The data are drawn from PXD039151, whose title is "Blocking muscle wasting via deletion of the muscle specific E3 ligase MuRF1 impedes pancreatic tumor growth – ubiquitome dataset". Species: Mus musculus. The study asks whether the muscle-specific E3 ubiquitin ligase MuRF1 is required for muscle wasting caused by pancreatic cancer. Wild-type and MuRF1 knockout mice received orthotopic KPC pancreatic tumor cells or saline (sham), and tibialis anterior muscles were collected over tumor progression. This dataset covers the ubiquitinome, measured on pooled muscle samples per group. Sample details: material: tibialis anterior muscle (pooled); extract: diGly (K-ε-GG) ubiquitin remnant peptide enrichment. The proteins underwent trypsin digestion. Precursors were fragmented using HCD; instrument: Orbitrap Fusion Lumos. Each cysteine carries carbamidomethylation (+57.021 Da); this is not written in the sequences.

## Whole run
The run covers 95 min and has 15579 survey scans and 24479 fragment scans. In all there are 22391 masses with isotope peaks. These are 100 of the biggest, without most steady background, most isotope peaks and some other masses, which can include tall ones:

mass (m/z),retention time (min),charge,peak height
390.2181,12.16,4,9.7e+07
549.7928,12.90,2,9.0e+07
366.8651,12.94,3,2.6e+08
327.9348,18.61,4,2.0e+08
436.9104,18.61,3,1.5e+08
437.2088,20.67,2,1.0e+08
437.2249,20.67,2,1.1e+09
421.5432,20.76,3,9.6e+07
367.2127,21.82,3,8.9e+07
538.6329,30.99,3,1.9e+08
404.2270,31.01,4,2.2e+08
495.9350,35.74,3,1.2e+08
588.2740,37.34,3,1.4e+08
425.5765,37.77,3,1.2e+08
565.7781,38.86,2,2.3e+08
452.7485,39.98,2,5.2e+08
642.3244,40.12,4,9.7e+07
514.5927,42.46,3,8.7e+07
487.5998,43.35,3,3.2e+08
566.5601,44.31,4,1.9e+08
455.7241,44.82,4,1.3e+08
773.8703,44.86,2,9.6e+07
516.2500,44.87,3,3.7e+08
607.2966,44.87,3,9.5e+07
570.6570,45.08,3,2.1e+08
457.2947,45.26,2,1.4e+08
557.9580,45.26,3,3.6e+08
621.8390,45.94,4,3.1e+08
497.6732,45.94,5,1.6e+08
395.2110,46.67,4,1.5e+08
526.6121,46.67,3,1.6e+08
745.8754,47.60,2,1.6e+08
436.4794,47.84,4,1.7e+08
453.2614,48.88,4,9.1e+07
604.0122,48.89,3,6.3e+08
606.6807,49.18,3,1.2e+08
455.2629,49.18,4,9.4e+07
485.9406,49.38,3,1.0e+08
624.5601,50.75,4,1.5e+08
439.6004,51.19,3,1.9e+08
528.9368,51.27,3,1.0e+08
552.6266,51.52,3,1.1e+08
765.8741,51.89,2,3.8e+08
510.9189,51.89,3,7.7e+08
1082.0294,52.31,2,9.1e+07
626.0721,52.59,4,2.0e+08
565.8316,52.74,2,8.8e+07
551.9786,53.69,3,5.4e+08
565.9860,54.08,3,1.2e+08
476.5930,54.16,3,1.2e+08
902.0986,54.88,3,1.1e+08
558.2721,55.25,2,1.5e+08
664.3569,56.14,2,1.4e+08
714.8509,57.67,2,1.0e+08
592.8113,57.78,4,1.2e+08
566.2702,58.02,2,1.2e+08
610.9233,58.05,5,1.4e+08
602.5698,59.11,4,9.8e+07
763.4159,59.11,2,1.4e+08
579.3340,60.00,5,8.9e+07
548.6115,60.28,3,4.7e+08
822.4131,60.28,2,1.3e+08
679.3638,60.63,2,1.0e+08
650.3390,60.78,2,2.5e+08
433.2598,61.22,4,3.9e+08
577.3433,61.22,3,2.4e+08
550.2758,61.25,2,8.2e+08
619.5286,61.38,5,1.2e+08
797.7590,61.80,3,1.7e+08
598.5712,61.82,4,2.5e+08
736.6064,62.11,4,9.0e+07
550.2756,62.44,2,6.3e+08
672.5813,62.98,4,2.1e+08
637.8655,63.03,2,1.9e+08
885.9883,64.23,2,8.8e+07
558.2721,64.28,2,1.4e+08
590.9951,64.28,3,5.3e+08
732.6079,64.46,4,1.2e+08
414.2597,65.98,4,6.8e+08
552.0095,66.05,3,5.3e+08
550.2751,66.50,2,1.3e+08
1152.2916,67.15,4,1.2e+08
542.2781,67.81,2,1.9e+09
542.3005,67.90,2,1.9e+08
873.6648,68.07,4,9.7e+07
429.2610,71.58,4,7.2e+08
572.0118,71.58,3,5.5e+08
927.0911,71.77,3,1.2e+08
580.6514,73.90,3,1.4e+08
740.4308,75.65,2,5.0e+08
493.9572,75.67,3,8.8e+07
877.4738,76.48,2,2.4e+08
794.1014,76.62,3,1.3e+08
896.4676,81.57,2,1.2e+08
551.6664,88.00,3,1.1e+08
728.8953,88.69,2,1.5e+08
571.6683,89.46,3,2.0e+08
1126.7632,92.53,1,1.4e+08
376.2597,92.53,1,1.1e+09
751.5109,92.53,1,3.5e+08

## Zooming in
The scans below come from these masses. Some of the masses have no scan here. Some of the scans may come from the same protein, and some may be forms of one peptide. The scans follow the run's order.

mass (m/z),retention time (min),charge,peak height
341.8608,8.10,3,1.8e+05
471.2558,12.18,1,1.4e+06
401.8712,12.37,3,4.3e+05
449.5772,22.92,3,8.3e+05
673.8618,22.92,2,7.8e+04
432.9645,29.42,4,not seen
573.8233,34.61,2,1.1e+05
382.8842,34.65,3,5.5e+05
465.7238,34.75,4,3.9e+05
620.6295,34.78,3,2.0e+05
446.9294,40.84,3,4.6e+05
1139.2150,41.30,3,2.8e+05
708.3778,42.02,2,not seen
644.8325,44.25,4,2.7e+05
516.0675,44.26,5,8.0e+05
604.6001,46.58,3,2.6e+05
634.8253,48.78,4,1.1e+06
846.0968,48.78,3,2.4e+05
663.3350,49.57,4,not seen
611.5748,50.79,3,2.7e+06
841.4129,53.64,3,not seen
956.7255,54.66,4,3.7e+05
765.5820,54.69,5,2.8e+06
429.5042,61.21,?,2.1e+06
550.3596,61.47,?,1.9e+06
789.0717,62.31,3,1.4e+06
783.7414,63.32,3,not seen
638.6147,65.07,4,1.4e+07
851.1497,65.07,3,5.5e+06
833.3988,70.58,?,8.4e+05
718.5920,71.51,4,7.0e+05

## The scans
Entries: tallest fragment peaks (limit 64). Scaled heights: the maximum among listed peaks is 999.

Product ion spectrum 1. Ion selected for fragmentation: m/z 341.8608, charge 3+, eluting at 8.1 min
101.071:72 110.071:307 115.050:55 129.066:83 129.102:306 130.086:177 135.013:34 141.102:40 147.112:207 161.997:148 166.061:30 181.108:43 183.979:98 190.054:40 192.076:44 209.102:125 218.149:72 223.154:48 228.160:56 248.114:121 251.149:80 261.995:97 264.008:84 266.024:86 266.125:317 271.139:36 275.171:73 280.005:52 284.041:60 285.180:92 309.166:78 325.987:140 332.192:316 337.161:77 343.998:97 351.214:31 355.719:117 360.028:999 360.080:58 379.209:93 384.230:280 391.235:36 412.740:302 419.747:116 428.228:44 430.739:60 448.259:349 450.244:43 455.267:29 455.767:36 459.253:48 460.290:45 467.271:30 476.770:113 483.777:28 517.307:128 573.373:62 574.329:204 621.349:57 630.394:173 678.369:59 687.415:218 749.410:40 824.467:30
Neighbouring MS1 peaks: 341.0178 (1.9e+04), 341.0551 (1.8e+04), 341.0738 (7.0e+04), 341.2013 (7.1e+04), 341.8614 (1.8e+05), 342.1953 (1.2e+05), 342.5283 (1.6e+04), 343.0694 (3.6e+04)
Peptide: AGAHLK(gg)GGAK (confidence 99%)
Source protein: Glyceraldehyde-3-phosphate dehydrogenase (Gapdh, P16858)
Assigned peaks:
101.071 72 a2
110.071 307 H immonium
115.050 55 unknown
129.066 83 b2
129.102 306 y1-H2O
130.086 177 y1-NH3
135.013 34 unknown
141.102 40 unknown
147.112 207 y1
161.997 148 unknown
166.061 30 unknown
181.108 43 unknown
183.979 98 unknown
190.054 40 unknown
192.076 44 unknown
209.102 125 unknown
218.149 72 y2
223.154 48 unknown
228.160 56 unknown
248.114 121 unknown
251.149 80 unknown
261.995 97 unknown
264.008 84 unknown
266.024 86 unknown
266.125 317 internal-GAH
271.139 36 unknown
275.171 73 y3
280.005 52 unknown
284.041 60 unknown
285.180 92 unknown
309.166 78 a4
325.987 140 unknown
332.192 316 y4
337.161 77 b4
343.998 97 unknown
351.214 31 unknown
355.719 117 unknown
360.028 999 unknown
360.080 58 unknown
379.209 93 internal-GAHL
384.230 280 unknown
391.235 36 unknown
412.740 302 y7(2+)
419.747 116 unknown
428.228 44 unknown
430.739 60 unknown
448.259 349 y8(2+)
450.244 43 b5
455.267 29 unknown
455.767 36 unknown
459.253 48 unknown
460.290 45 unknown
467.271 30 unknown
476.770 113 y9(2+)
483.777 28 unknown
517.307 128 unknown
573.373 62 unknown
574.329 204 y5
621.349 57 unknown
630.394 173 unknown
678.369 59 unknown
687.415 218 y6
749.410 40 b7
824.467 30 y7

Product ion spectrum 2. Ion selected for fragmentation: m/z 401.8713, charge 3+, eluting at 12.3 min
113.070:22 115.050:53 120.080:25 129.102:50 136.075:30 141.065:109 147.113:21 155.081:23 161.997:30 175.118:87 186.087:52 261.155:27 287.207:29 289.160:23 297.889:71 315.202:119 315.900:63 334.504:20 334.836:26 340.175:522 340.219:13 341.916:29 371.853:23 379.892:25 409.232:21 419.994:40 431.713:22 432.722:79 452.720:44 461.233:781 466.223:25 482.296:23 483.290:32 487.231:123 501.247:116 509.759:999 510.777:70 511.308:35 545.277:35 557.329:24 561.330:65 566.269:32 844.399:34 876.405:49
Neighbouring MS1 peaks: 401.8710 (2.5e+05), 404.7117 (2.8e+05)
Peptide: GGAPGNR(me2)GGYNR (confidence 85%); or something unlisted (confidence 15%)
Source protein: Heterogeneous nuclear ribonucleoprotein U (Hnrnpu, Q8VEK3)
Assigned peaks:
113.070 22 unknown
115.050 53 b2
120.080 25 unknown
129.102 50 unknown
136.075 30 Y immonium
141.065 109 unknown
147.113 21 unknown
155.081 23 internal-PG
161.997 30 unknown
175.118 87 y1
186.087 52 b3
261.155 27 unknown
287.207 29 unknown
289.160 23 y2
297.889 71 unknown
315.202 119 unknown
315.900 63 unknown
334.504 20 unknown
334.836 26 unknown
340.175 522 y9(3+)
340.219 13 unknown
341.916 29 unknown
371.853 23 unknown
379.892 25 unknown
409.232 21 unknown
419.994 40 unknown
431.713 22 unknown
432.722 79 y7(2+)
452.720 44 y8-NH3(2+)
461.233 781 y8(2+)
466.223 25 unknown
482.296 23 unknown
483.290 32 unknown
487.231 123 unknown
501.247 116 y9-NH3(2+)
509.759 999 y9(2+)
510.777 70 unknown
511.308 35 unknown
545.277 35 y10(2+)
557.329 24 unknown
561.330 65 unknown
566.269 32 y5
844.399 34 unknown
876.405 49 unknown

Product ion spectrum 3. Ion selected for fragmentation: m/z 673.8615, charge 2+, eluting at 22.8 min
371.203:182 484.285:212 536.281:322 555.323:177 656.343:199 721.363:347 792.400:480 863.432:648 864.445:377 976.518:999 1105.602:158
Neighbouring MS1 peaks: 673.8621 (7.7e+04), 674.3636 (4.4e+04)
Peptide: K(gg)QLAAGQPYTR (confidence 99%)
Source protein: Cullin-associated NEDD8-dissociated protein 2 (Cand2, Q6ZQ73)
Assigned peaks:
371.203 182 b2
484.285 212 b3
536.281 322 y4
555.323 177 b4
656.343 199 unknown
721.363 347 y6
792.400 480 y7
863.432 648 y8
864.445 377 unknown
976.518 999 y9
1105.602 158 unknown

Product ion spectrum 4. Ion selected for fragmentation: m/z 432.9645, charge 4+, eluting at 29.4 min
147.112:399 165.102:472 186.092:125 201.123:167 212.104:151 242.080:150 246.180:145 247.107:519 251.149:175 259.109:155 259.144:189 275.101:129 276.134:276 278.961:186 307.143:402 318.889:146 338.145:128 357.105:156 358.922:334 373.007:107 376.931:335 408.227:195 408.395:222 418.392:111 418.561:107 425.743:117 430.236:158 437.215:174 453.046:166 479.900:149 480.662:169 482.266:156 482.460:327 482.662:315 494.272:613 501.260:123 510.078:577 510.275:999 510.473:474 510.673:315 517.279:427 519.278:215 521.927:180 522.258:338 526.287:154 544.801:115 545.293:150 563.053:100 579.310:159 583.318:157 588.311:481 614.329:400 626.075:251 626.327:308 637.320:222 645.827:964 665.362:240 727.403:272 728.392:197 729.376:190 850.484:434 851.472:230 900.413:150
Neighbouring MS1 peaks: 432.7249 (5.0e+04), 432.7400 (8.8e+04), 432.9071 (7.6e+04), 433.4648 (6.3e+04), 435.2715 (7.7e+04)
Peptide: FQYDSTHGKFNGTVK (confidence 99%)
Source protein: Glyceraldehyde-3-phosphate dehydrogenase (Gapdh, P16858)
Assigned peaks:
147.112 399 y1
165.102 472 unknown
186.092 125 unknown
201.123 167 unknown
212.104 151 unknown
242.080 150 unknown
246.180 145 y2
247.107 519 unknown
251.149 175 unknown
259.109 155 b2-NH3
259.144 189 unknown
275.101 129 unknown
276.134 276 b2
278.961 186 unknown
307.143 402 unknown
318.889 146 unknown
338.145 128 unknown
357.105 156 unknown
358.922 334 unknown
373.007 107 unknown
376.931 335 unknown
408.227 195 unknown
408.395 222 unknown
418.392 111 unknown
418.561 107 unknown
425.743 117 y8(2+)
430.236 158 unknown
437.215 174 unknown
453.046 166 unknown
479.900 149 unknown
480.662 169 unknown
482.266 156 unknown
482.460 327 unknown
482.662 315 unknown
494.272 613 y9(2+)
501.260 123 y5-NH3
510.078 577 unknown
510.275 999 unknown
510.473 474 unknown
510.673 315 unknown
517.279 427 unknown
519.278 215 unknown
521.927 180 unknown
522.258 338 unknown
526.287 154 unknown
544.801 115 y10(2+)
545.293 150 unknown
563.053 100 unknown
579.310 159 y11-H2O(2+)
583.318 157 unknown
588.311 481 y11(2+)
614.329 400 unknown
626.075 251 unknown
626.327 308 unknown
637.320 222 y12-NH3(2+)
645.827 964 y12(2+)
665.362 240 y6
727.403 272 unknown
728.392 197 unknown
729.376 190 unknown
850.484 434 y8
851.472 230 unknown
900.413 150 unknown

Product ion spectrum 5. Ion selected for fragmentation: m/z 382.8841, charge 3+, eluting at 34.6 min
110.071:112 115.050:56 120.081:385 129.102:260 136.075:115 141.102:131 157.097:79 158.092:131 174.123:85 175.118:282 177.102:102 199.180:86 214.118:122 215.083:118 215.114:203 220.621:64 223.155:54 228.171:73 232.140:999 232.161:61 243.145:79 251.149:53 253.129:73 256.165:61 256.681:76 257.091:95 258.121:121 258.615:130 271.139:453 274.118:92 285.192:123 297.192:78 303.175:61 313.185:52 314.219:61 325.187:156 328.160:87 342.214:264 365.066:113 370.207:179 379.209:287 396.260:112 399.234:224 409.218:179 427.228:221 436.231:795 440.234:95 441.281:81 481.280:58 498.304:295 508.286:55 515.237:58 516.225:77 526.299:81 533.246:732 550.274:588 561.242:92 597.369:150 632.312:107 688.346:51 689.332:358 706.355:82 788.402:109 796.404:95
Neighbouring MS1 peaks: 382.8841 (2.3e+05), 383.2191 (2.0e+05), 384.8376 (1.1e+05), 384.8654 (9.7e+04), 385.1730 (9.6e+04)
Peptide: VK(gg)VGVNGFGR (confidence 99%)
Source protein: Glyceraldehyde-3-phosphate dehydrogenase (Gapdh, P16858)
Assigned peaks:
110.071 112 unknown
115.050 56 unknown
120.081 385 F immonium
129.102 260 internal-VG-CO
136.075 115 unknown
141.102 131 unknown
157.097 79 internal-VG
158.092 131 y1-NH3
174.123 85 unknown
175.118 282 y1
177.102 102 unknown
199.180 86 unknown
214.118 122 internal-VN
215.083 118 unknown
215.114 203 y2-NH3
220.621 64 unknown
223.155 54 unknown
228.171 73 unknown
232.140 999 y2
232.161 61 unknown
243.145 79 unknown
251.149 53 unknown
253.129 73 unknown
256.165 61 internal-VGV
256.681 76 unknown
257.091 95 unknown
258.121 121 unknown
258.615 130 unknown
271.139 453 internal-GVN
274.118 92 unknown
285.192 123 unknown
297.192 78 unknown
303.175 61 unknown
313.185 52 unknown
314.219 61 a2
325.187 156 b2-NH3
328.160 87 internal-GVNG
342.214 264 b2
365.066 113 unknown
370.207 179 internal-VGVN
379.209 287 y3
396.260 112 unknown
399.234 224 internal-K(gg)VG
409.218 179 unknown
427.228 221 unknown
436.231 795 y4
440.234 95 unknown
441.281 81 b3
481.280 58 b4-NH3
498.304 295 b4
508.286 55 unknown
515.237 58 unknown
516.225 77 unknown
526.299 81 unknown
533.246 732 y5-NH3
550.274 588 y5
561.242 92 unknown
597.369 150 b5
632.312 107 y6-NH3
688.346 51 unknown
689.332 358 y7-NH3
706.355 82 y7
788.402 109 y8-NH3
796.404 95 unknown

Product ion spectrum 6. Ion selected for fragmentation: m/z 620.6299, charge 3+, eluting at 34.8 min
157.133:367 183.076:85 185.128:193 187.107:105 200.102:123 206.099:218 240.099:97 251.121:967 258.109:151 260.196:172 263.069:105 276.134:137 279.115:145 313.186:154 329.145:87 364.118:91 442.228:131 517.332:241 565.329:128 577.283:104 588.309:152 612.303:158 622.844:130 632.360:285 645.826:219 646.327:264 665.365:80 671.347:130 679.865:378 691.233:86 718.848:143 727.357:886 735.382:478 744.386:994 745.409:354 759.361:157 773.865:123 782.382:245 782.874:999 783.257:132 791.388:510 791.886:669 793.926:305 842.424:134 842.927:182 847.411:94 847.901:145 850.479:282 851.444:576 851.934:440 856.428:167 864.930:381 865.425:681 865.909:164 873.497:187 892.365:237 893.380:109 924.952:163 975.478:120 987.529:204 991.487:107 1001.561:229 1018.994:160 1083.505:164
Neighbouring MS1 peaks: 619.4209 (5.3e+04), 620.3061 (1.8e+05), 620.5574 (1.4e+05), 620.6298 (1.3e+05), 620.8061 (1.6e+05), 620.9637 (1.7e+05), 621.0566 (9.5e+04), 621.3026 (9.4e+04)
Relative to scan 4, this peptide measures about 131.04 Da heavier. Recurring here: that scan's y6, y8, y11(2+) and y12(2+).
Peptide: MFQYDSTHGKFNGTVK (confidence 99%)
Source protein: Glyceraldehyde-3-phosphate dehydrogenase (Gapdh, P16858)
Assigned peaks:
157.133 367 unknown
183.076 85 unknown
185.128 193 unknown
187.107 105 unknown
200.102 123 unknown
206.099 218 unknown
240.099 97 unknown
251.121 967 a2
258.109 151 unknown
260.196 172 unknown
263.069 105 unknown
276.134 137 unknown
279.115 145 b2
313.186 154 unknown
329.145 87 unknown
364.118 91 unknown
442.228 131 unknown
517.332 241 unknown
565.329 128 unknown
577.283 104 unknown
588.309 152 y11(2+)
612.303 158 unknown
622.844 130 unknown
632.360 285 unknown
645.826 219 y12(2+)
646.327 264 y12(2+) 13C
665.365 80 y6
671.347 130 unknown
679.865 378 unknown
691.233 86 unknown
718.848 143 y13-NH3(2+)
727.357 886 y13(2+)
735.382 478 unknown
744.386 994 unknown
745.409 354 unknown
759.361 157 unknown
773.865 123 unknown
782.382 245 y14-H2O(2+)
782.874 999 y14-NH3(2+)
783.257 132 unknown
791.388 510 y14(2+)
791.886 669 y14(2+) 13C
793.926 305 unknown
842.424 134 unknown
842.927 182 unknown
847.411 94 unknown
847.901 145 unknown
850.479 282 y8
851.444 576 unknown
851.934 440 unknown
856.428 167 unknown
864.930 381 y15(2+)
865.425 681 y15(2+) 13C
865.909 164 unknown
873.497 187 unknown
892.365 237 unknown
893.380 109 unknown
924.952 163 unknown
975.478 120 unknown
987.529 204 y9
991.487 107 unknown
1001.561 229 unknown
1018.994 160 unknown
1083.505 164 unknown

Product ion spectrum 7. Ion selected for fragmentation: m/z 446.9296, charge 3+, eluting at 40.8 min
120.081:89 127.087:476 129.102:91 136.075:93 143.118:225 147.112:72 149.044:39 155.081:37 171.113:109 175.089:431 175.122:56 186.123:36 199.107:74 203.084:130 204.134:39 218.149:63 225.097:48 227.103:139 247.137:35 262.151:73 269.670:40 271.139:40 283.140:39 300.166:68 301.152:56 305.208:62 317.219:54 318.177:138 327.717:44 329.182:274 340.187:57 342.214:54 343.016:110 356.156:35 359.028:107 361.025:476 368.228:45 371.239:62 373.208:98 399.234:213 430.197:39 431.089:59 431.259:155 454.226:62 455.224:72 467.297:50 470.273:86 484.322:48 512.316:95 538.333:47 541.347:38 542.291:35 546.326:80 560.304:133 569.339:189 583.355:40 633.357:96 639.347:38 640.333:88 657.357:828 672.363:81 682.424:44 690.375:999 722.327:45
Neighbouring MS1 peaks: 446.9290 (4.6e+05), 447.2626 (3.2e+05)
Peptide: AVGK(gg)VIPELNGK (confidence 99%)
Source protein: Glyceraldehyde-3-phosphate dehydrogenase (Gapdh, P16858)
Assigned peaks:
120.081 89 unknown
127.087 476 unknown
129.102 91 y1-H2O
136.075 93 unknown
143.118 225 a2
147.112 72 y1
149.044 39 unknown
155.081 37 unknown
171.113 109 b2
175.089 431 unknown
175.122 56 unknown
186.123 36 y2-H2O
199.107 74 unknown
203.084 130 unknown
204.134 39 y2
218.149 63 unknown
225.097 48 unknown
227.103 139 unknown
247.137 35 unknown
262.151 73 unknown
269.670 40 unknown
271.139 40 unknown
283.140 39 unknown
300.166 68 y3-H2O
301.152 56 y3-NH3
305.208 62 unknown
317.219 54 unknown
318.177 138 y3
327.717 44 unknown
329.182 274 y6(2+)
340.187 57 internal-IPE
342.214 54 unknown
343.016 110 unknown
356.156 35 unknown
359.028 107 unknown
361.025 476 unknown
368.228 45 unknown
371.239 62 unknown
373.208 98 unknown
399.234 213 internal-VGK(gg)
430.197 39 unknown
431.089 59 unknown
431.259 155 y4
454.226 62 internal-PELN
455.224 72 unknown
467.297 50 unknown
470.273 86 b4
484.322 48 unknown
512.316 95 internal-GK(gg)VI
538.333 47 unknown
541.347 38 a5
542.291 35 y5-H2O
546.326 80 unknown
560.304 133 y5
569.339 189 b5
583.355 40 unknown
633.357 96 unknown
639.347 38 y6-H2O
640.333 88 y6-NH3
657.357 828 y6
672.363 81 unknown
682.424 44 b6
690.375 999 unknown
722.327 45 unknown

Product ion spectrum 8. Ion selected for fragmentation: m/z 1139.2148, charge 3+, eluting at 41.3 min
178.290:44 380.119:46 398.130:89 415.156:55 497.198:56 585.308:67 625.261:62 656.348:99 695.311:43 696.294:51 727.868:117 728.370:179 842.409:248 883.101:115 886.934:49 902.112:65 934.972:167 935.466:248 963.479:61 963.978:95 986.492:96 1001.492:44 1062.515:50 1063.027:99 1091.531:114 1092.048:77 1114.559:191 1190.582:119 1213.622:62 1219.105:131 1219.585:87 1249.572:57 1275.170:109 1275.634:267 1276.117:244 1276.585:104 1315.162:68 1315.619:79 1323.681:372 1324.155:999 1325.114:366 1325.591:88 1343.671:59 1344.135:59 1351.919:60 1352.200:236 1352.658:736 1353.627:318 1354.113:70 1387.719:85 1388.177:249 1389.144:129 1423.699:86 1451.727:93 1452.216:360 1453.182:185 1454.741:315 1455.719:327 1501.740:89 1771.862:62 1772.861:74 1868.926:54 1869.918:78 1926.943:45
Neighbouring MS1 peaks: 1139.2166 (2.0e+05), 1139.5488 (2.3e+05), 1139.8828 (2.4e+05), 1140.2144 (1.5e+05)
Peptide: unknown

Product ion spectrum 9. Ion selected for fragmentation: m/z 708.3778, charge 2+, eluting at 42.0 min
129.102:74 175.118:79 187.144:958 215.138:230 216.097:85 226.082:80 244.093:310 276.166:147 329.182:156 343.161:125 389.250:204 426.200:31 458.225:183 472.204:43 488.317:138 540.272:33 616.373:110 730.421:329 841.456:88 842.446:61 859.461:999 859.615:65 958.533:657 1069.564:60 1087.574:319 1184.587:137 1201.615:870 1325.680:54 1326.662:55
Peptide: TINEVENQVLTR (confidence 99%)
Source protein: Alpha-actinin-3 (Actn3, O88990)
Assigned peaks:
129.102 74 unknown
175.118 79 y1
187.144 958 a2
215.138 230 b2
216.097 85 internal-NE-CO
226.082 80 internal-NE-H2O
244.093 310 internal-NE
276.166 147 y2
329.182 156 b3
343.161 125 internal-NEV
389.250 204 y3
426.200 31 unknown
458.225 183 b4
472.204 43 internal-NEVE
488.317 138 y4
540.272 33 b5-NH3
616.373 110 y5
730.421 329 y6
841.456 88 y7-H2O
842.446 61 unknown
859.461 999 y7
859.615 65 unknown
958.533 657 y8
1069.564 60 y9-H2O
1087.574 319 y9
1184.587 137 y10-NH3
1201.615 870 y10
1325.680 54 unknown
1326.662 55 unknown

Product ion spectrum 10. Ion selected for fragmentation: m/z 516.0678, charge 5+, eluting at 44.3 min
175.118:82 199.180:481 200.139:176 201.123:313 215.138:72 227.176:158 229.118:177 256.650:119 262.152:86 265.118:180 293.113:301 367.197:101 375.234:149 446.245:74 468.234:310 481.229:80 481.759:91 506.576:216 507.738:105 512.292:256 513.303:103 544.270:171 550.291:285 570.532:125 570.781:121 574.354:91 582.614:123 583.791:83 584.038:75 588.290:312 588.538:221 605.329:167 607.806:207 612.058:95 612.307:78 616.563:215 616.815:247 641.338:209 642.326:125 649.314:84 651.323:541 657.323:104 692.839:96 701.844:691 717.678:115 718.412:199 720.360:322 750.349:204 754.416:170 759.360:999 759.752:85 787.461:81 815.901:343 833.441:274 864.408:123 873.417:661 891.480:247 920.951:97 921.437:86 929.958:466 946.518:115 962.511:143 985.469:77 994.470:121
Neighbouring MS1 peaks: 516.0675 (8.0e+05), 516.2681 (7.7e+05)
Peptide: ILAKYEIDLDTSDHAHLEHISR (confidence 99%)
Source protein: ATP-dependent 6-phosphofructokinase, muscle type (Pfkm, P47857)
Assigned peaks:
175.118 82 y1
199.180 481 a2
200.139 176 internal-AK
201.123 313 internal-IS
215.138 72 unknown
227.176 158 b2
229.118 177 internal-ID
256.650 119 y4(2+)
262.152 86 y2
265.118 180 internal-YE-CO
293.113 301 internal-YE
367.197 101 y9(3+)
375.234 149 y3
446.245 74 y7(2+)
468.234 310 y12(3+)
481.229 80 unknown
481.759 91 y8(2+)
506.576 216 y13(3+)
507.738 105 unknown
512.292 256 y4
513.303 103 unknown
544.270 171 y14(3+)
550.291 285 y9(2+)
570.532 125 unknown
570.781 121 unknown
574.354 91 unknown
582.614 123 y15(3+)
583.791 83 unknown
584.038 75 unknown
588.290 312 unknown
588.538 221 unknown
605.329 167 unknown
607.806 207 y10(2+)
612.058 95 unknown
612.307 78 unknown
616.563 215 unknown
616.815 247 unknown
641.338 209 y5
642.326 125 y11-H2O(2+)
649.314 84 unknown
651.323 541 y11(2+)
657.323 104 unknown
692.839 96 y12-H2O(2+)
701.844 691 y12(2+)
717.678 115 y18(3+)
718.412 199 b6
720.360 322 unknown
750.349 204 y13-H2O(2+)
754.416 170 y6
759.360 999 y13(2+)
759.752 85 unknown
787.461 81 unknown
815.901 343 y14(2+)
833.441 274 unknown
864.408 123 y15-H2O(2+)
873.417 661 y15(2+)
891.480 247 y7
920.951 97 y16-H2O(2+)
921.437 86 y16-NH3(2+)
929.958 466 y16(2+)
946.518 115 b8
962.511 143 y8
985.469 77 y17-H2O(2+)
994.470 121 y17(2+)

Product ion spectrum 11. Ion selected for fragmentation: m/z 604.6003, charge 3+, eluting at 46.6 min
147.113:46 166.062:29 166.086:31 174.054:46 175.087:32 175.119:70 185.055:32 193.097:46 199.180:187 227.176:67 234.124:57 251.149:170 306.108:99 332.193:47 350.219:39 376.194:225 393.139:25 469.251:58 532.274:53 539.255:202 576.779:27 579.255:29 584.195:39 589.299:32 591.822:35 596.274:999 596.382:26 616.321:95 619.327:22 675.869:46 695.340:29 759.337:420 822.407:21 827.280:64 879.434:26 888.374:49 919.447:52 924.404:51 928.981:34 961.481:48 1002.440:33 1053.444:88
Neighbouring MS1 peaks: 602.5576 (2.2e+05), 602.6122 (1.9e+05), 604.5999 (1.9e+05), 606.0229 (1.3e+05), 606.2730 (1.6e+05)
Peptide: LISW(diox)YDNEYGYSNR (confidence 85%); or something unlisted (confidence 15%)
Source protein: Glyceraldehyde-3-phosphate dehydrogenase (Gapdh, P16858)
Assigned peaks:
147.113 46 unknown
166.062 29 unknown
166.086 31 unknown
174.054 46 unknown
175.087 32 unknown
175.119 70 y1
185.055 32 unknown
193.097 46 unknown
199.180 187 a2
227.176 67 b2
234.124 57 unknown
251.149 170 unknown
306.108 99 internal-SW(diox)
332.193 47 unknown
350.219 39 unknown
376.194 225 y3
393.139 25 internal-YDN
469.251 58 unknown
532.274 53 b4
539.255 202 y4
576.779 27 unknown
579.255 29 y5-NH3
584.195 39 internal-SW(diox)YD
589.299 32 unknown
591.822 35 unknown
596.274 999 y5
596.382 26 unknown
616.321 95 unknown
619.327 22 unknown
675.869 46 unknown
695.340 29 b5
759.337 420 y6
822.407 21 unknown
827.280 64 unknown
879.434 26 unknown
888.374 49 y7
919.447 52 unknown
924.404 51 b7
928.981 34 unknown
961.481 48 unknown
1002.440 33 y8
1053.444 88 b8

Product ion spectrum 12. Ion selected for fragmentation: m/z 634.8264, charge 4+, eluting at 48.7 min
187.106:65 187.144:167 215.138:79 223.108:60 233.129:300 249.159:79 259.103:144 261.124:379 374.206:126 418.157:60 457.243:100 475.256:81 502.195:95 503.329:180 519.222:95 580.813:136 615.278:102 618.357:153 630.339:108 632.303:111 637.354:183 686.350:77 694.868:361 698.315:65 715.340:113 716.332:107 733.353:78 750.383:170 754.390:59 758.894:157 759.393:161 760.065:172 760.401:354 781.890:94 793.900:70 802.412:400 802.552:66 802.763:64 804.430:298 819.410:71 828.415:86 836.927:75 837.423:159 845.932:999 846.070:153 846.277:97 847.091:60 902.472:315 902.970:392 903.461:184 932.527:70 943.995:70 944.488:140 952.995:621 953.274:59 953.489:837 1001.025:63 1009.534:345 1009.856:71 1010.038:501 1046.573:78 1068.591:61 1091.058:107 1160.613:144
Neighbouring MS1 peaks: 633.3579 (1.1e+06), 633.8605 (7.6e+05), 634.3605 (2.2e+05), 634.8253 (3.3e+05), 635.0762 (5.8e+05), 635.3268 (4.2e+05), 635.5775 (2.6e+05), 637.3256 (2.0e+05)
Peptide: SGNPYITLSSQDINNKWDTVRK (confidence 99%)
Source protein: Alpha-actinin-3 (Actn3, O88990)
Assigned peaks:
187.106 65 unknown
187.144 167 internal-IT-CO
215.138 79 internal-IT
223.108 60 unknown
233.129 300 internal-PY-CO
249.159 79 unknown
259.103 144 b3
261.124 379 internal-PY
374.206 126 internal-PYI
418.157 60 internal-SSQD
457.243 100 unknown
475.256 81 internal-PYIT
502.195 95 b5-NH3
503.329 180 y4
519.222 95 b5
580.813 136 y9(2+)
615.278 102 b6-NH3
618.357 153 y5
630.339 108 unknown
632.303 111 b6
637.354 183 y10(2+)
686.350 77 y11-NH3(2+)
694.868 361 y11(2+)
698.315 65 unknown
715.340 113 b7-H2O
716.332 107 b7-NH3
733.353 78 b7
750.383 170 y12-NH3(2+)
754.390 59 unknown
758.894 157 y12(2+)
759.393 161 y12(2+) 13C
760.065 172 y19(3+)
760.401 354 y19(3+) 13C
781.890 94 unknown
793.900 70 y13-NH3(2+)
802.412 400 y13(2+)
802.552 66 unknown
802.763 64 unknown
804.430 298 y6
819.410 71 unknown
828.415 86 b8-H2O
836.927 75 y14-H2O(2+)
837.423 159 y14-NH3(2+)
845.932 999 y14(2+)
846.070 153 unknown
846.277 97 unknown
847.091 60 unknown
902.472 315 y15(2+)
902.970 392 y15(2+) 13C
903.461 184 unknown
932.527 70 y7
943.995 70 y16-H2O(2+)
944.488 140 y16-NH3(2+)
952.995 621 y16(2+)
953.274 59 unknown
953.489 837 y16(2+) 13C
1001.025 63 y17-NH3(2+)
1009.534 345 y17(2+)
1009.856 71 unknown
1010.038 501 y17(2+) 13C
1046.573 78 y8
1068.591 61 unknown
1091.058 107 y18(2+)
1160.613 144 y9

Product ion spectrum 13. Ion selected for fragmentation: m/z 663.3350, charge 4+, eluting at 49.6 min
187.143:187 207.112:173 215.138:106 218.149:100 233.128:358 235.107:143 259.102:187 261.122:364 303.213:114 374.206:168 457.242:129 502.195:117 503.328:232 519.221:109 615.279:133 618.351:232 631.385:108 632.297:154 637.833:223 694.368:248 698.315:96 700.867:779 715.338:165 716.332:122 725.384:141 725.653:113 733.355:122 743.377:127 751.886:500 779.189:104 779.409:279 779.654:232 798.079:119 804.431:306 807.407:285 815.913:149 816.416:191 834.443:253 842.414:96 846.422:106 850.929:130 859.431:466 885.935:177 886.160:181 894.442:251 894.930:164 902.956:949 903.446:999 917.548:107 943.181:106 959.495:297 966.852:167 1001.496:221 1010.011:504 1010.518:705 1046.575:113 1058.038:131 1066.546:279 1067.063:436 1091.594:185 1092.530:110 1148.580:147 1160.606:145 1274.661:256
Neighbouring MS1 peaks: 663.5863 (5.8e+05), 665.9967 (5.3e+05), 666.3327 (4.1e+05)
Compared with scan 12, the neutral mass is about 114.03 Da heavier. The peaks in common include scan 12's b3, b5, b6, b7, y4, y5 and y6. Shifted by that mass, divided by the ion's charge: that scan's y7 to 1046.575, y8 to 1160.606, y9 to 1274.661, y9(2+) to 637.833, y10(2+) to 694.368.
Peptide: SGNPYITLSSQDINNK(gg)WDTVRK (confidence 99%)
Source protein: Alpha-actinin-3 (Actn3, O88990)
Assigned peaks:
187.143 187 internal-IT-CO
207.112 173 unknown
215.138 106 internal-IT
218.149 100 unknown
233.128 358 internal-PY-CO
235.107 143 unknown
259.102 187 b3
261.122 364 internal-PY
303.213 114 y2
374.206 168 internal-PYI
457.242 129 unknown
502.195 117 b5-NH3
503.328 232 y4
519.221 109 b5
615.279 133 b6-NH3
618.351 232 y5
631.385 108 unknown
632.297 154 b6
637.833 223 y9(2+)
694.368 248 y10(2+)
698.315 96 unknown
700.867 779 unknown
715.338 165 b7-H2O
716.332 122 b7-NH3
725.384 141 unknown
725.653 113 unknown
733.355 122 b7
743.377 127 y11-NH3(2+)
751.886 500 y11(2+)
779.189 104 unknown
779.409 279 unknown
779.654 232 unknown
798.079 119 y19(3+)
804.431 306 y6
807.407 285 y12-NH3(2+)
815.913 149 y12(2+)
816.416 191 y12(2+) 13C
834.443 253 unknown
842.414 96 unknown
846.422 106 b8
850.929 130 y13-NH3(2+)
859.431 466 y13(2+)
885.935 177 unknown
886.160 181 unknown
894.442 251 y14-NH3(2+)
894.930 164 unknown
902.956 949 y14(2+)
903.446 999 unknown
917.548 107 unknown
943.181 106 unknown
959.495 297 y15(2+)
966.852 167 unknown
1001.496 221 y16-NH3(2+)
1010.011 504 y16(2+)
1010.518 705 y16(2+) 13C
1046.575 113 y7
1058.038 131 y17-NH3(2+)
1066.546 279 y17(2+)
1067.063 436 unknown
1091.594 185 unknown
1092.530 110 unknown
1148.580 147 b11
1160.606 145 y8
1274.661 256 y9

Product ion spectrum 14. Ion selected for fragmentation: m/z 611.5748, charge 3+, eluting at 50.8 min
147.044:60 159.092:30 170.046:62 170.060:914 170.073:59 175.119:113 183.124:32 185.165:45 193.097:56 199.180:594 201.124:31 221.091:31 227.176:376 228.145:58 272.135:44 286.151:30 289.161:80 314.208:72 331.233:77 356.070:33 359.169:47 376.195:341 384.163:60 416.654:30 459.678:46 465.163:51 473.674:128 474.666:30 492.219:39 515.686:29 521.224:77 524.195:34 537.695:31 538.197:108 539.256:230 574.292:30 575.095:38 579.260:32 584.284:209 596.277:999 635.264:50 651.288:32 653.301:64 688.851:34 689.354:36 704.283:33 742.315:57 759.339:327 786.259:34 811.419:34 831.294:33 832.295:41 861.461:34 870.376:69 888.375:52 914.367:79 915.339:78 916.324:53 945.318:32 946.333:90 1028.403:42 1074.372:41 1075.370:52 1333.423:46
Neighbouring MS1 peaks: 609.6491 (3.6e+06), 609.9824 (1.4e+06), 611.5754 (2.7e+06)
Relative to scan 11, the neutral mass is about 20.92 Da heavier. Shared peaks include that scan's b2, y1, y3, y4, y5, y6 and y7. Moved by the same mass: scan 11's b7 to 945.318, b8 to 1074.372.
Peptide: LISWYDNEYGYSNR with an iron(III) ion in place of three protons (+52.911 Da); the site is not settled (confidence 90%)
Source protein: Glyceraldehyde-3-phosphate dehydrogenase (Gapdh, P16858)
Assigned peaks:
147.044 60 unknown
159.092 30 W immonium
170.046 62 unknown
170.060 914 unknown
170.073 59 unknown
175.119 113 y1
183.124 32 unknown
185.165 45 unknown
193.097 56 internal-YG-CO
199.180 594 a2
201.124 31 internal-IS
221.091 31 internal-YG
227.176 376 b2
228.145 58 unknown
272.135 44 y2-NH3
286.151 30 unknown
289.161 80 y2
314.208 72 b3
331.233 77 unknown
356.070 33 unknown
359.169 47 y3-NH3
376.195 341 y3
384.163 60 unknown
416.654 30 unknown
459.678 46 unknown
465.163 51 unknown
473.674 128 unknown
474.666 30 unknown
492.219 39 unknown
515.686 29 unknown
521.224 77 unknown
524.195 34 unknown
537.695 31 unknown
538.197 108 unknown
539.256 230 y4
574.292 30 unknown
575.095 38 internal-YD(fe)NE
579.260 32 y5-NH3
584.284 209 unknown
596.277 999 y5
635.264 50 unknown
651.288 32 unknown
653.301 64 unknown
688.851 34 unknown
689.354 36 unknown
704.283 33 unknown
742.315 57 y6-NH3
759.339 327 y6
786.259 34 unknown
811.419 34 unknown
831.294 33 b6
832.295 41 unknown
861.461 34 unknown
870.376 69 y7-H2O
888.375 52 y7
914.367 79 unknown
915.339 78 unknown
916.324 53 unknown
945.318 32 b7
946.333 90 unknown
1028.403 42 unknown
1074.372 41 b8
1075.370 52 b8 13C
1333.423 46 y10

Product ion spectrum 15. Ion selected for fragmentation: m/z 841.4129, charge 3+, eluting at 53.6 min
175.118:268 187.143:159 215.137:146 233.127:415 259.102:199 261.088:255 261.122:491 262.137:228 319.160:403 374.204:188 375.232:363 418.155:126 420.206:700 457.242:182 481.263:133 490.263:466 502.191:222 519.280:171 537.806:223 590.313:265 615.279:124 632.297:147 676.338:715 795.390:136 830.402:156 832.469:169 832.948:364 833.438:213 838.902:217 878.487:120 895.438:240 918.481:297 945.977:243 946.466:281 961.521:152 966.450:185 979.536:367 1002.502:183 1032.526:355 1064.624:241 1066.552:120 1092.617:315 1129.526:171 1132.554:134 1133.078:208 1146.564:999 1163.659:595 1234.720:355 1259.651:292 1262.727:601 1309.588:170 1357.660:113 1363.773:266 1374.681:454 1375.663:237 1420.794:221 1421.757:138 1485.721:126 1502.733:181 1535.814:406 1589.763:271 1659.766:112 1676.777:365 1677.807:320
Relative to scan 13, the neutral mass is about 128.09 Da lighter. The peaks in common include scan 13's b3 and b6. Moved by the same mass: scan 13's y2 to 175.118 (y1 here), y4 to 375.232 (y3 here), y5 to 490.263 (y4 here), y6 to 676.338 (y5 here), y7 to 918.481 (y6 here).
Peptide: SGNPYITLSSQDINNK(gg)WDTVR (confidence 99%)
Source protein: Alpha-actinin-3 (Actn3, O88990)
Assigned peaks:
175.118 268 y1
187.143 159 internal-IT-CO
215.137 146 internal-IT
233.127 415 internal-PY-CO
259.102 199 b3
261.088 255 unknown
261.122 491 internal-PY
262.137 228 unknown
319.160 403 unknown
374.204 188 internal-PYI
375.232 363 y3
418.155 126 internal-SSQD
420.206 700 unknown
457.242 182 unknown
481.263 133 unknown
490.263 466 y4
502.191 222 b5-NH3
519.280 171 unknown
537.806 223 unknown
590.313 265 unknown
615.279 124 b6-NH3
632.297 147 b6
676.338 715 y5
795.390 136 y12(2+)
830.402 156 y13-NH3(2+)
832.469 169 unknown
832.948 364 unknown
833.438 213 unknown
838.902 217 y13(2+)
878.487 120 unknown
895.438 240 y14(2+)
918.481 297 y6
945.977 243 y15(2+)
946.466 281 unknown
961.521 152 unknown
966.450 185 unknown
979.536 367 unknown
1002.502 183 y16(2+)
1032.526 355 y7
1064.624 241 unknown
1066.552 120 unknown
1092.617 315 unknown
1129.526 171 y8-NH3
1132.554 134 y18(2+)
1133.078 208 unknown
1146.564 999 y8
1163.659 595 unknown
1234.720 355 unknown
1259.651 292 y9
1262.727 601 unknown
1309.588 170 unknown
1357.660 113 y10-NH3
1363.773 266 unknown
1374.681 454 y10
1375.663 237 unknown
1420.794 221 unknown
1421.757 138 unknown
1485.721 126 y11-NH3
1502.733 181 y11
1535.814 406 unknown
1589.763 271 y12
1659.766 112 y13-NH3
1676.777 365 y13
1677.807 320 unknown

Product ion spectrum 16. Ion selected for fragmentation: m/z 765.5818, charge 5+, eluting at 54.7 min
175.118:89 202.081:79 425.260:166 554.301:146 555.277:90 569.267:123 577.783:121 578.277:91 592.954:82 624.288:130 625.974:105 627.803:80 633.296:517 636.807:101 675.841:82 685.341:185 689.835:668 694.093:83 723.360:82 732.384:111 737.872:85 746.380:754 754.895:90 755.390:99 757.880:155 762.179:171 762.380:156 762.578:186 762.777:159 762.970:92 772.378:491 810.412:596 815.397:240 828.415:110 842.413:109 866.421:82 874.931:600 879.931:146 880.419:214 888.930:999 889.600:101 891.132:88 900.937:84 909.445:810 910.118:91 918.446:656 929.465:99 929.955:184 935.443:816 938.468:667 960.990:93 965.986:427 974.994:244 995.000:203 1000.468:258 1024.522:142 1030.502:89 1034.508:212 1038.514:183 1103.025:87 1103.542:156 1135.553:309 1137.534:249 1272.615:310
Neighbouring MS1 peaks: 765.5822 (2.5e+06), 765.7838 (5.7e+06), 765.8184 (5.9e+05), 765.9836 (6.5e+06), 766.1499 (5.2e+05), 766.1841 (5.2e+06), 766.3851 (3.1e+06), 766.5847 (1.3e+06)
Peptide: SNIDRLEGDHQLLQESLVFDNKHTVYSMEHIR (confidence 99%)
Source protein: Alpha-actinin-3 (Actn3, O88990)
Assigned peaks:
175.118 89 y1
202.081 79 b2
425.260 166 y3
554.301 146 y4
555.277 90 unknown
569.267 123 b10(2+)
577.783 121 unknown
578.277 91 unknown
592.954 82 y14(3+)
624.288 130 b11-H2O(2+)
625.974 105 y15(3+)
627.803 80 y10-H2O(2+)
633.296 517 b11(2+)
636.807 101 y10(2+)
675.841 82 unknown
685.341 185 y5
689.835 668 b12(2+)
694.093 83 unknown
723.360 82 unknown
732.384 111 b19(3+)
737.872 85 b13-NH3(2+)
746.380 754 b13(2+)
754.895 90 unknown
755.390 99 unknown
757.880 155 y12(2+)
762.179 171 parent-NH3(5+)
762.380 156 parent-NH3(5+) 13C
762.578 186 parent-NH3(5+) 13C2
762.777 159 parent-NH3(5+) 13C3
762.970 92 unknown
772.378 491 y6
810.412 596 b14(2+)
815.397 240 y13(2+)
828.415 110 b7
842.413 109 unknown
866.421 82 b15-NH3(2+)
874.931 600 b15(2+)
879.931 146 y14-H2O(2+)
880.419 214 y14-NH3(2+)
888.930 999 y14(2+)
889.600 101 unknown
891.132 88 unknown
900.937 84 unknown
909.445 810 b16-H2O(2+)
910.118 91 unknown
918.446 656 b16(2+)
929.465 99 y15-H2O(2+)
929.955 184 y15-NH3(2+)
935.443 816 y7
938.468 667 y15(2+)
960.990 93 unknown
965.986 427 b17-H2O(2+)
974.994 244 b17(2+)
995.000 203 y16(2+)
1000.468 258 b9
1024.522 142 b18(2+)
1030.502 89 unknown
1034.508 212 y8
1038.514 183 y17(2+)
1103.025 87 y18(2+)
1103.542 156 unknown
1135.553 309 y9
1137.534 249 b10
1272.615 310 y10

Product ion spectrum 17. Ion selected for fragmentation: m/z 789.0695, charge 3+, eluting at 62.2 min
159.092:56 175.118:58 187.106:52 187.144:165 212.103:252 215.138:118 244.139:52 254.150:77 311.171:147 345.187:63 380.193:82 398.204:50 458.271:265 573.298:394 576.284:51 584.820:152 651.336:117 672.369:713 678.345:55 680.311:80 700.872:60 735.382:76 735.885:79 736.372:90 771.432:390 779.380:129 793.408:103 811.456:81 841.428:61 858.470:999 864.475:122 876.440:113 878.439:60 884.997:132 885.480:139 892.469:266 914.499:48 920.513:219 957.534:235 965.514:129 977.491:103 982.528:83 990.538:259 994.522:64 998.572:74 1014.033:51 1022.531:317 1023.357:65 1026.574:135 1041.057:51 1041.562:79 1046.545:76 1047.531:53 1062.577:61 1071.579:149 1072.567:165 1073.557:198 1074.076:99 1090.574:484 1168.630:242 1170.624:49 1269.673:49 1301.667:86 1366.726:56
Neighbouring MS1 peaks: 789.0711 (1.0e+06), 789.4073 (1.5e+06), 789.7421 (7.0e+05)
Peptide: unknown

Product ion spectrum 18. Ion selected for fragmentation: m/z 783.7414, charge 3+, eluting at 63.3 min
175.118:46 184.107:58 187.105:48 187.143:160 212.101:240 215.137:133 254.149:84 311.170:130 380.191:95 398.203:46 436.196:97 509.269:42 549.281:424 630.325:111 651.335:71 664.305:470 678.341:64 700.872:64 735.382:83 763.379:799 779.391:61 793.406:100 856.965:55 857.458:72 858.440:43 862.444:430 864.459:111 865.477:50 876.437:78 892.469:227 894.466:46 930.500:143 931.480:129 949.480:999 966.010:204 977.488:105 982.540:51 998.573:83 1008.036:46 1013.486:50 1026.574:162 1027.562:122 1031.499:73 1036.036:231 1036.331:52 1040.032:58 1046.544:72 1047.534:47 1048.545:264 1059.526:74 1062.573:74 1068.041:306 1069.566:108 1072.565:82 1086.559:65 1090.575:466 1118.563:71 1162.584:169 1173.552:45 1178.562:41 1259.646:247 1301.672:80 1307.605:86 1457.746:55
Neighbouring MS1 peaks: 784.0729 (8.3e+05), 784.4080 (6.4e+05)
Peptide: LTGM(ox)AFRVPTPNVSVVDLTCR (confidence 99%)
Source protein: Glyceraldehyde-3-phosphate dehydrogenase (Gapdh, P16858) (or a close relative)
Assigned peaks:
175.118 46 y1
184.107 58 internal-PN-CO
187.105 48 unknown
187.143 160 a2
212.101 240 internal-PN
215.137 133 b2
254.149 84 b3-H2O
311.170 130 internal-PNV
380.191 95 unknown
398.203 46 internal-PNVS
436.196 97 y3
509.269 42 internal-PTPNV
549.281 424 y4
630.325 111 y11(2+)
651.335 71 b12(2+)
664.305 470 y5
678.341 64 unknown
700.872 64 b13(2+)
735.382 83 b14-H2O(2+)
763.379 799 y6
779.391 61 unknown
793.406 100 b7
856.965 55 y15(2+)
857.458 72 unknown
858.440 43 unknown
862.444 430 y7
864.459 111 unknown
865.477 50 unknown
876.437 78 unknown
892.469 227 b8
894.466 46 unknown
930.500 143 y16(2+)
931.480 129 y8-H2O
949.480 999 y8
966.010 204 y17(2+)
977.488 105 unknown
982.540 51 unknown
998.573 83 unknown
1008.036 46 b19(2+)
1013.486 50 unknown
1026.574 162 b10-CH4SO
1027.562 122 unknown
1031.499 73 unknown
1036.036 231 y19-CH4SO(2+)
1036.331 52 unknown
1040.032 58 unknown
1046.544 72 unknown
1047.534 47 unknown
1048.545 264 y9
1059.526 74 y19-NH3(2+)
1062.573 74 a10
1068.041 306 y19(2+)
1069.566 108 unknown
1072.565 82 b10-H2O
1086.559 65 y20-CH4SO(2+)
1090.575 466 b10
1118.563 71 y20(2+)
1162.584 169 y10
1173.552 45 unknown
1178.562 41 unknown
1259.646 247 y11
1301.672 80 b12
1307.605 86 unknown
1457.746 55 y13

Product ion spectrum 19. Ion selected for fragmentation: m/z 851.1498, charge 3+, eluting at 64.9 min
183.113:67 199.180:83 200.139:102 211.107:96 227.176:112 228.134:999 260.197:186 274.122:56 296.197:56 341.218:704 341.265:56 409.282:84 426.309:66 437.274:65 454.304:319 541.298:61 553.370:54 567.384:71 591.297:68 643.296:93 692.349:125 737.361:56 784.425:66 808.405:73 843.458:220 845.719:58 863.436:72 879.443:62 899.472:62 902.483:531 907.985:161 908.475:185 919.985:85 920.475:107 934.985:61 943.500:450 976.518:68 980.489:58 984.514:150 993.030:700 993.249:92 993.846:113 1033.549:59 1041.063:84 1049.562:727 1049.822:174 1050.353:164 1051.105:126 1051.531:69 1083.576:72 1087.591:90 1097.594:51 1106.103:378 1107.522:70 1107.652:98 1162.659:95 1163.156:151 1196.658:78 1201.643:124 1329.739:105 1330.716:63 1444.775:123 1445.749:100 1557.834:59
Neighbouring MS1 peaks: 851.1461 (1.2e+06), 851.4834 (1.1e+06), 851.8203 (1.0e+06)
Peptide: LNIIIVAEGAIDKNGKPITSEDIK (confidence 99%)
Source protein: ATP-dependent 6-phosphofructokinase, muscle type (Pfkm, P47857)
Assigned peaks:
183.113 67 unknown
199.180 83 internal-II-CO
200.139 102 a2
211.107 96 b2-NH3
227.176 112 internal-II
228.134 999 b2
260.197 186 y2
274.122 56 unknown
296.197 56 unknown
341.218 704 b3
341.265 56 unknown
409.282 84 unknown
426.309 66 a4
437.274 65 b4-NH3
454.304 319 b4
541.298 61 unknown
553.370 54 unknown
567.384 71 b5
591.297 68 y5
643.296 93 internal-PITSED
692.349 125 y6
737.361 56 unknown
784.425 66 unknown
808.405 73 unknown
843.458 220 y16(2+)
845.719 58 unknown
863.436 72 unknown
879.443 62 unknown
899.472 62 y17-NH3(2+)
902.483 531 y8
907.985 161 y17(2+)
908.475 185 unknown
919.985 85 unknown
920.475 107 unknown
934.985 61 y18-NH3(2+)
943.500 450 y18(2+)
976.518 68 unknown
980.489 58 unknown
984.514 150 y19-NH3(2+)
993.030 700 y19(2+)
993.249 92 unknown
993.846 113 unknown
1033.549 59 unknown
1041.063 84 y20-NH3(2+)
1049.562 727 y20(2+)
1049.822 174 unknown
1050.353 164 unknown
1051.105 126 unknown
1051.531 69 unknown
1083.576 72 unknown
1087.591 90 y10
1097.594 51 y21-NH3(2+)
1106.103 378 y21(2+)
1107.522 70 unknown
1107.652 98 unknown
1162.659 95 y22(2+)
1163.156 151 y22(2+) 13C
1196.658 78 unknown
1201.643 124 y11
1329.739 105 y12
1330.716 63 unknown
1444.775 123 y13
1445.749 100 unknown
1557.834 59 y14

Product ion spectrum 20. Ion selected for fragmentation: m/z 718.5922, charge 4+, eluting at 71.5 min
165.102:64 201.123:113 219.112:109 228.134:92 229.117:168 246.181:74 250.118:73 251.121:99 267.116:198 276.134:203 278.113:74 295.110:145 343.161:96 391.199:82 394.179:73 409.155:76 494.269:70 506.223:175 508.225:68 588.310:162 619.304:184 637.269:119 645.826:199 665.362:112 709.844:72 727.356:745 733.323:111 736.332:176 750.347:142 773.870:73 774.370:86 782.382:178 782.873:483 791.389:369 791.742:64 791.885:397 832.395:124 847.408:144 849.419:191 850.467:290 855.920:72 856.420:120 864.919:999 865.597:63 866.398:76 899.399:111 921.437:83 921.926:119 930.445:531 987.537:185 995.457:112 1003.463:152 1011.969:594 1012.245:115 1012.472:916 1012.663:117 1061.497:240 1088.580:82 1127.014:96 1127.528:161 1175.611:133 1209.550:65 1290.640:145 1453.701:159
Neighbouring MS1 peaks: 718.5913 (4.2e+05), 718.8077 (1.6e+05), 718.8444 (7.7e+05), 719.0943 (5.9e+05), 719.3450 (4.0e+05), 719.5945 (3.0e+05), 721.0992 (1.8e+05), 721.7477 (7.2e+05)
Against scan 6, the neutral mass is about 1011.47 Da heavier. The peaks in common include that scan's y6, y8, y9, y11(2+), y12(2+), y13(2+), y14(2+) and y15(2+).
Peptide: IDLNYMVYMFQYDSTHGKFNGTVK (confidence 99%)
Source protein: Glyceraldehyde-3-phosphate dehydrogenase (Gapdh, P16858)
Assigned peaks:
165.102 64 unknown
201.123 113 a2
219.112 109 unknown
228.134 92 internal-LN
229.117 168 b2
246.181 74 y2
250.118 73 internal-NY-CO
251.121 99 unknown
267.116 198 internal-YM-CO
276.134 203 internal-FQ
278.113 74 internal-NY
295.110 145 internal-YM
343.161 96 internal-DLN
391.199 82 internal-LNY
394.179 73 internal-YMV
409.155 76 internal-NYM
494.269 70 y9(2+)
506.223 175 internal-DLNY
508.225 68 internal-NYMV
588.310 162 y11(2+)
619.304 184 b5
637.269 119 unknown
645.826 199 y12(2+)
665.362 112 y6
709.844 72 unknown
727.356 745 y13(2+)
733.323 111 b6-NH3
736.332 176 b18(3+)
750.347 142 b6
773.870 73 unknown
774.370 86 unknown
782.382 178 y14-H2O(2+)
782.873 483 y14-NH3(2+)
791.389 369 y14(2+)
791.742 64 unknown
791.885 397 y14(2+) 13C
832.395 124 b7-NH3
847.408 144 unknown
849.419 191 b7
850.467 290 y8
855.920 72 y15-H2O(2+)
856.420 120 y15-NH3(2+)
864.919 999 y15(2+)
865.597 63 unknown
866.398 76 unknown
899.399 111 unknown
921.437 83 y16-H2O(2+)
921.926 119 y16-NH3(2+)
930.445 531 y16(2+)
987.537 185 y9
995.457 112 b8-NH3
1003.463 152 y17-NH3(2+)
1011.969 594 y17(2+)
1012.245 115 unknown
1012.472 916 b8
1012.663 117 unknown
1061.497 240 y18(2+)
1088.580 82 y10
1127.014 96 y19(2+)
1127.528 161 unknown
1175.611 133 y11
1209.550 65 unknown
1290.640 145 y12
1453.701 159 y13

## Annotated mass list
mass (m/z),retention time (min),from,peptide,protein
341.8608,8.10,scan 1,AGAHLK(gg)GGAK,Gapdh
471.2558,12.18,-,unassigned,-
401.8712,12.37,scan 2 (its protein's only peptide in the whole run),GGAPGNR(me2)GGYNR,Hnrnpu (rests on one peptide)
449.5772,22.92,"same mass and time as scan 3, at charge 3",K(gg)QLAAGQPYTR,Cand2
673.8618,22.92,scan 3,K(gg)QLAAGQPYTR,Cand2
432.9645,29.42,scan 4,FQYDSTHGKFNGTVK,Gapdh
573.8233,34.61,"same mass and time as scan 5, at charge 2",VK(gg)VGVNGFGR,Gapdh
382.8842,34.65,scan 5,VK(gg)VGVNGFGR,Gapdh
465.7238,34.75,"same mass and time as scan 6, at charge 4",MFQYDSTHGKFNGTVK,Gapdh
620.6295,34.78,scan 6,MFQYDSTHGKFNGTVK,Gapdh
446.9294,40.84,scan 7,AVGK(gg)VIPELNGK,Gapdh
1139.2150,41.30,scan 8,unassigned,-
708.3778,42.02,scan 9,TINEVENQVLTR,Actn3
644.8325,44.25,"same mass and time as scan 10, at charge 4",ILAKYEIDLDTSDHAHLEHISR,Pfkm
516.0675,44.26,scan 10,ILAKYEIDLDTSDHAHLEHISR,Pfkm
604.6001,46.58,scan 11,LISW(diox)YDNEYGYSNR,Gapdh
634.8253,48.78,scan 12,SGNPYITLSSQDINNKWDTVRK,Actn3
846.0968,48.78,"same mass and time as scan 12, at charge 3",SGNPYITLSSQDINNKWDTVRK,Actn3
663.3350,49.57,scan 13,SGNPYITLSSQDINNK(gg)WDTVRK,Actn3
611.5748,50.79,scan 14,LISWYDNEYGYSNR with an iron(III) ion in place of three protons (+52.911 Da) (unlocalised),Gapdh
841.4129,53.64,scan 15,SGNPYITLSSQDINNK(gg)WDTVR,Actn3
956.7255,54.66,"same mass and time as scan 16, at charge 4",SNIDRLEGDHQLLQESLVFDNKHTVYSMEHIR,Actn3
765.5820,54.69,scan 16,SNIDRLEGDHQLLQESLVFDNKHTVYSMEHIR,Actn3
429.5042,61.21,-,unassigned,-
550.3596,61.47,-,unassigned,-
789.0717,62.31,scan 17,unassigned,-
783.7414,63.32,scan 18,LTGM(ox)AFRVPTPNVSVVDLTCR,Gapdh (or a close relative)
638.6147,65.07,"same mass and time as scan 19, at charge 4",LNIIIVAEGAIDKNGKPITSEDIK,Pfkm
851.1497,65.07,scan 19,LNIIIVAEGAIDKNGKPITSEDIK,Pfkm
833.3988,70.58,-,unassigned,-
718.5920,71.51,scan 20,IDLNYMVYMFQYDSTHGKFNGTVK,Gapdh

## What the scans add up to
- Scans 1, 4, 5, 6, 7, 11, 14, 18 and 20: 8 peptides of Glyceraldehyde-3-phosphate dehydrogenase (Gapdh, P16858). These scans cover residues 2-11, 36-59, 106-115, 214-246 and 308-321 of its 333 residues. 1 of the peptides could also come from a close relative.
- Scans 9, 12, 13, 15 and 16: 4 peptides of Alpha-actinin-3 (Actn3, O88990). These scans cover residues 601-622, 696-727 and 740-751 of its 900 residues.
- Scans 10 and 19: 2 peptides of ATP-dependent 6-phosphofructokinase, muscle type (Pfkm, P47857). These scans cover residues 257-280 and 751-772 of its 780 residues.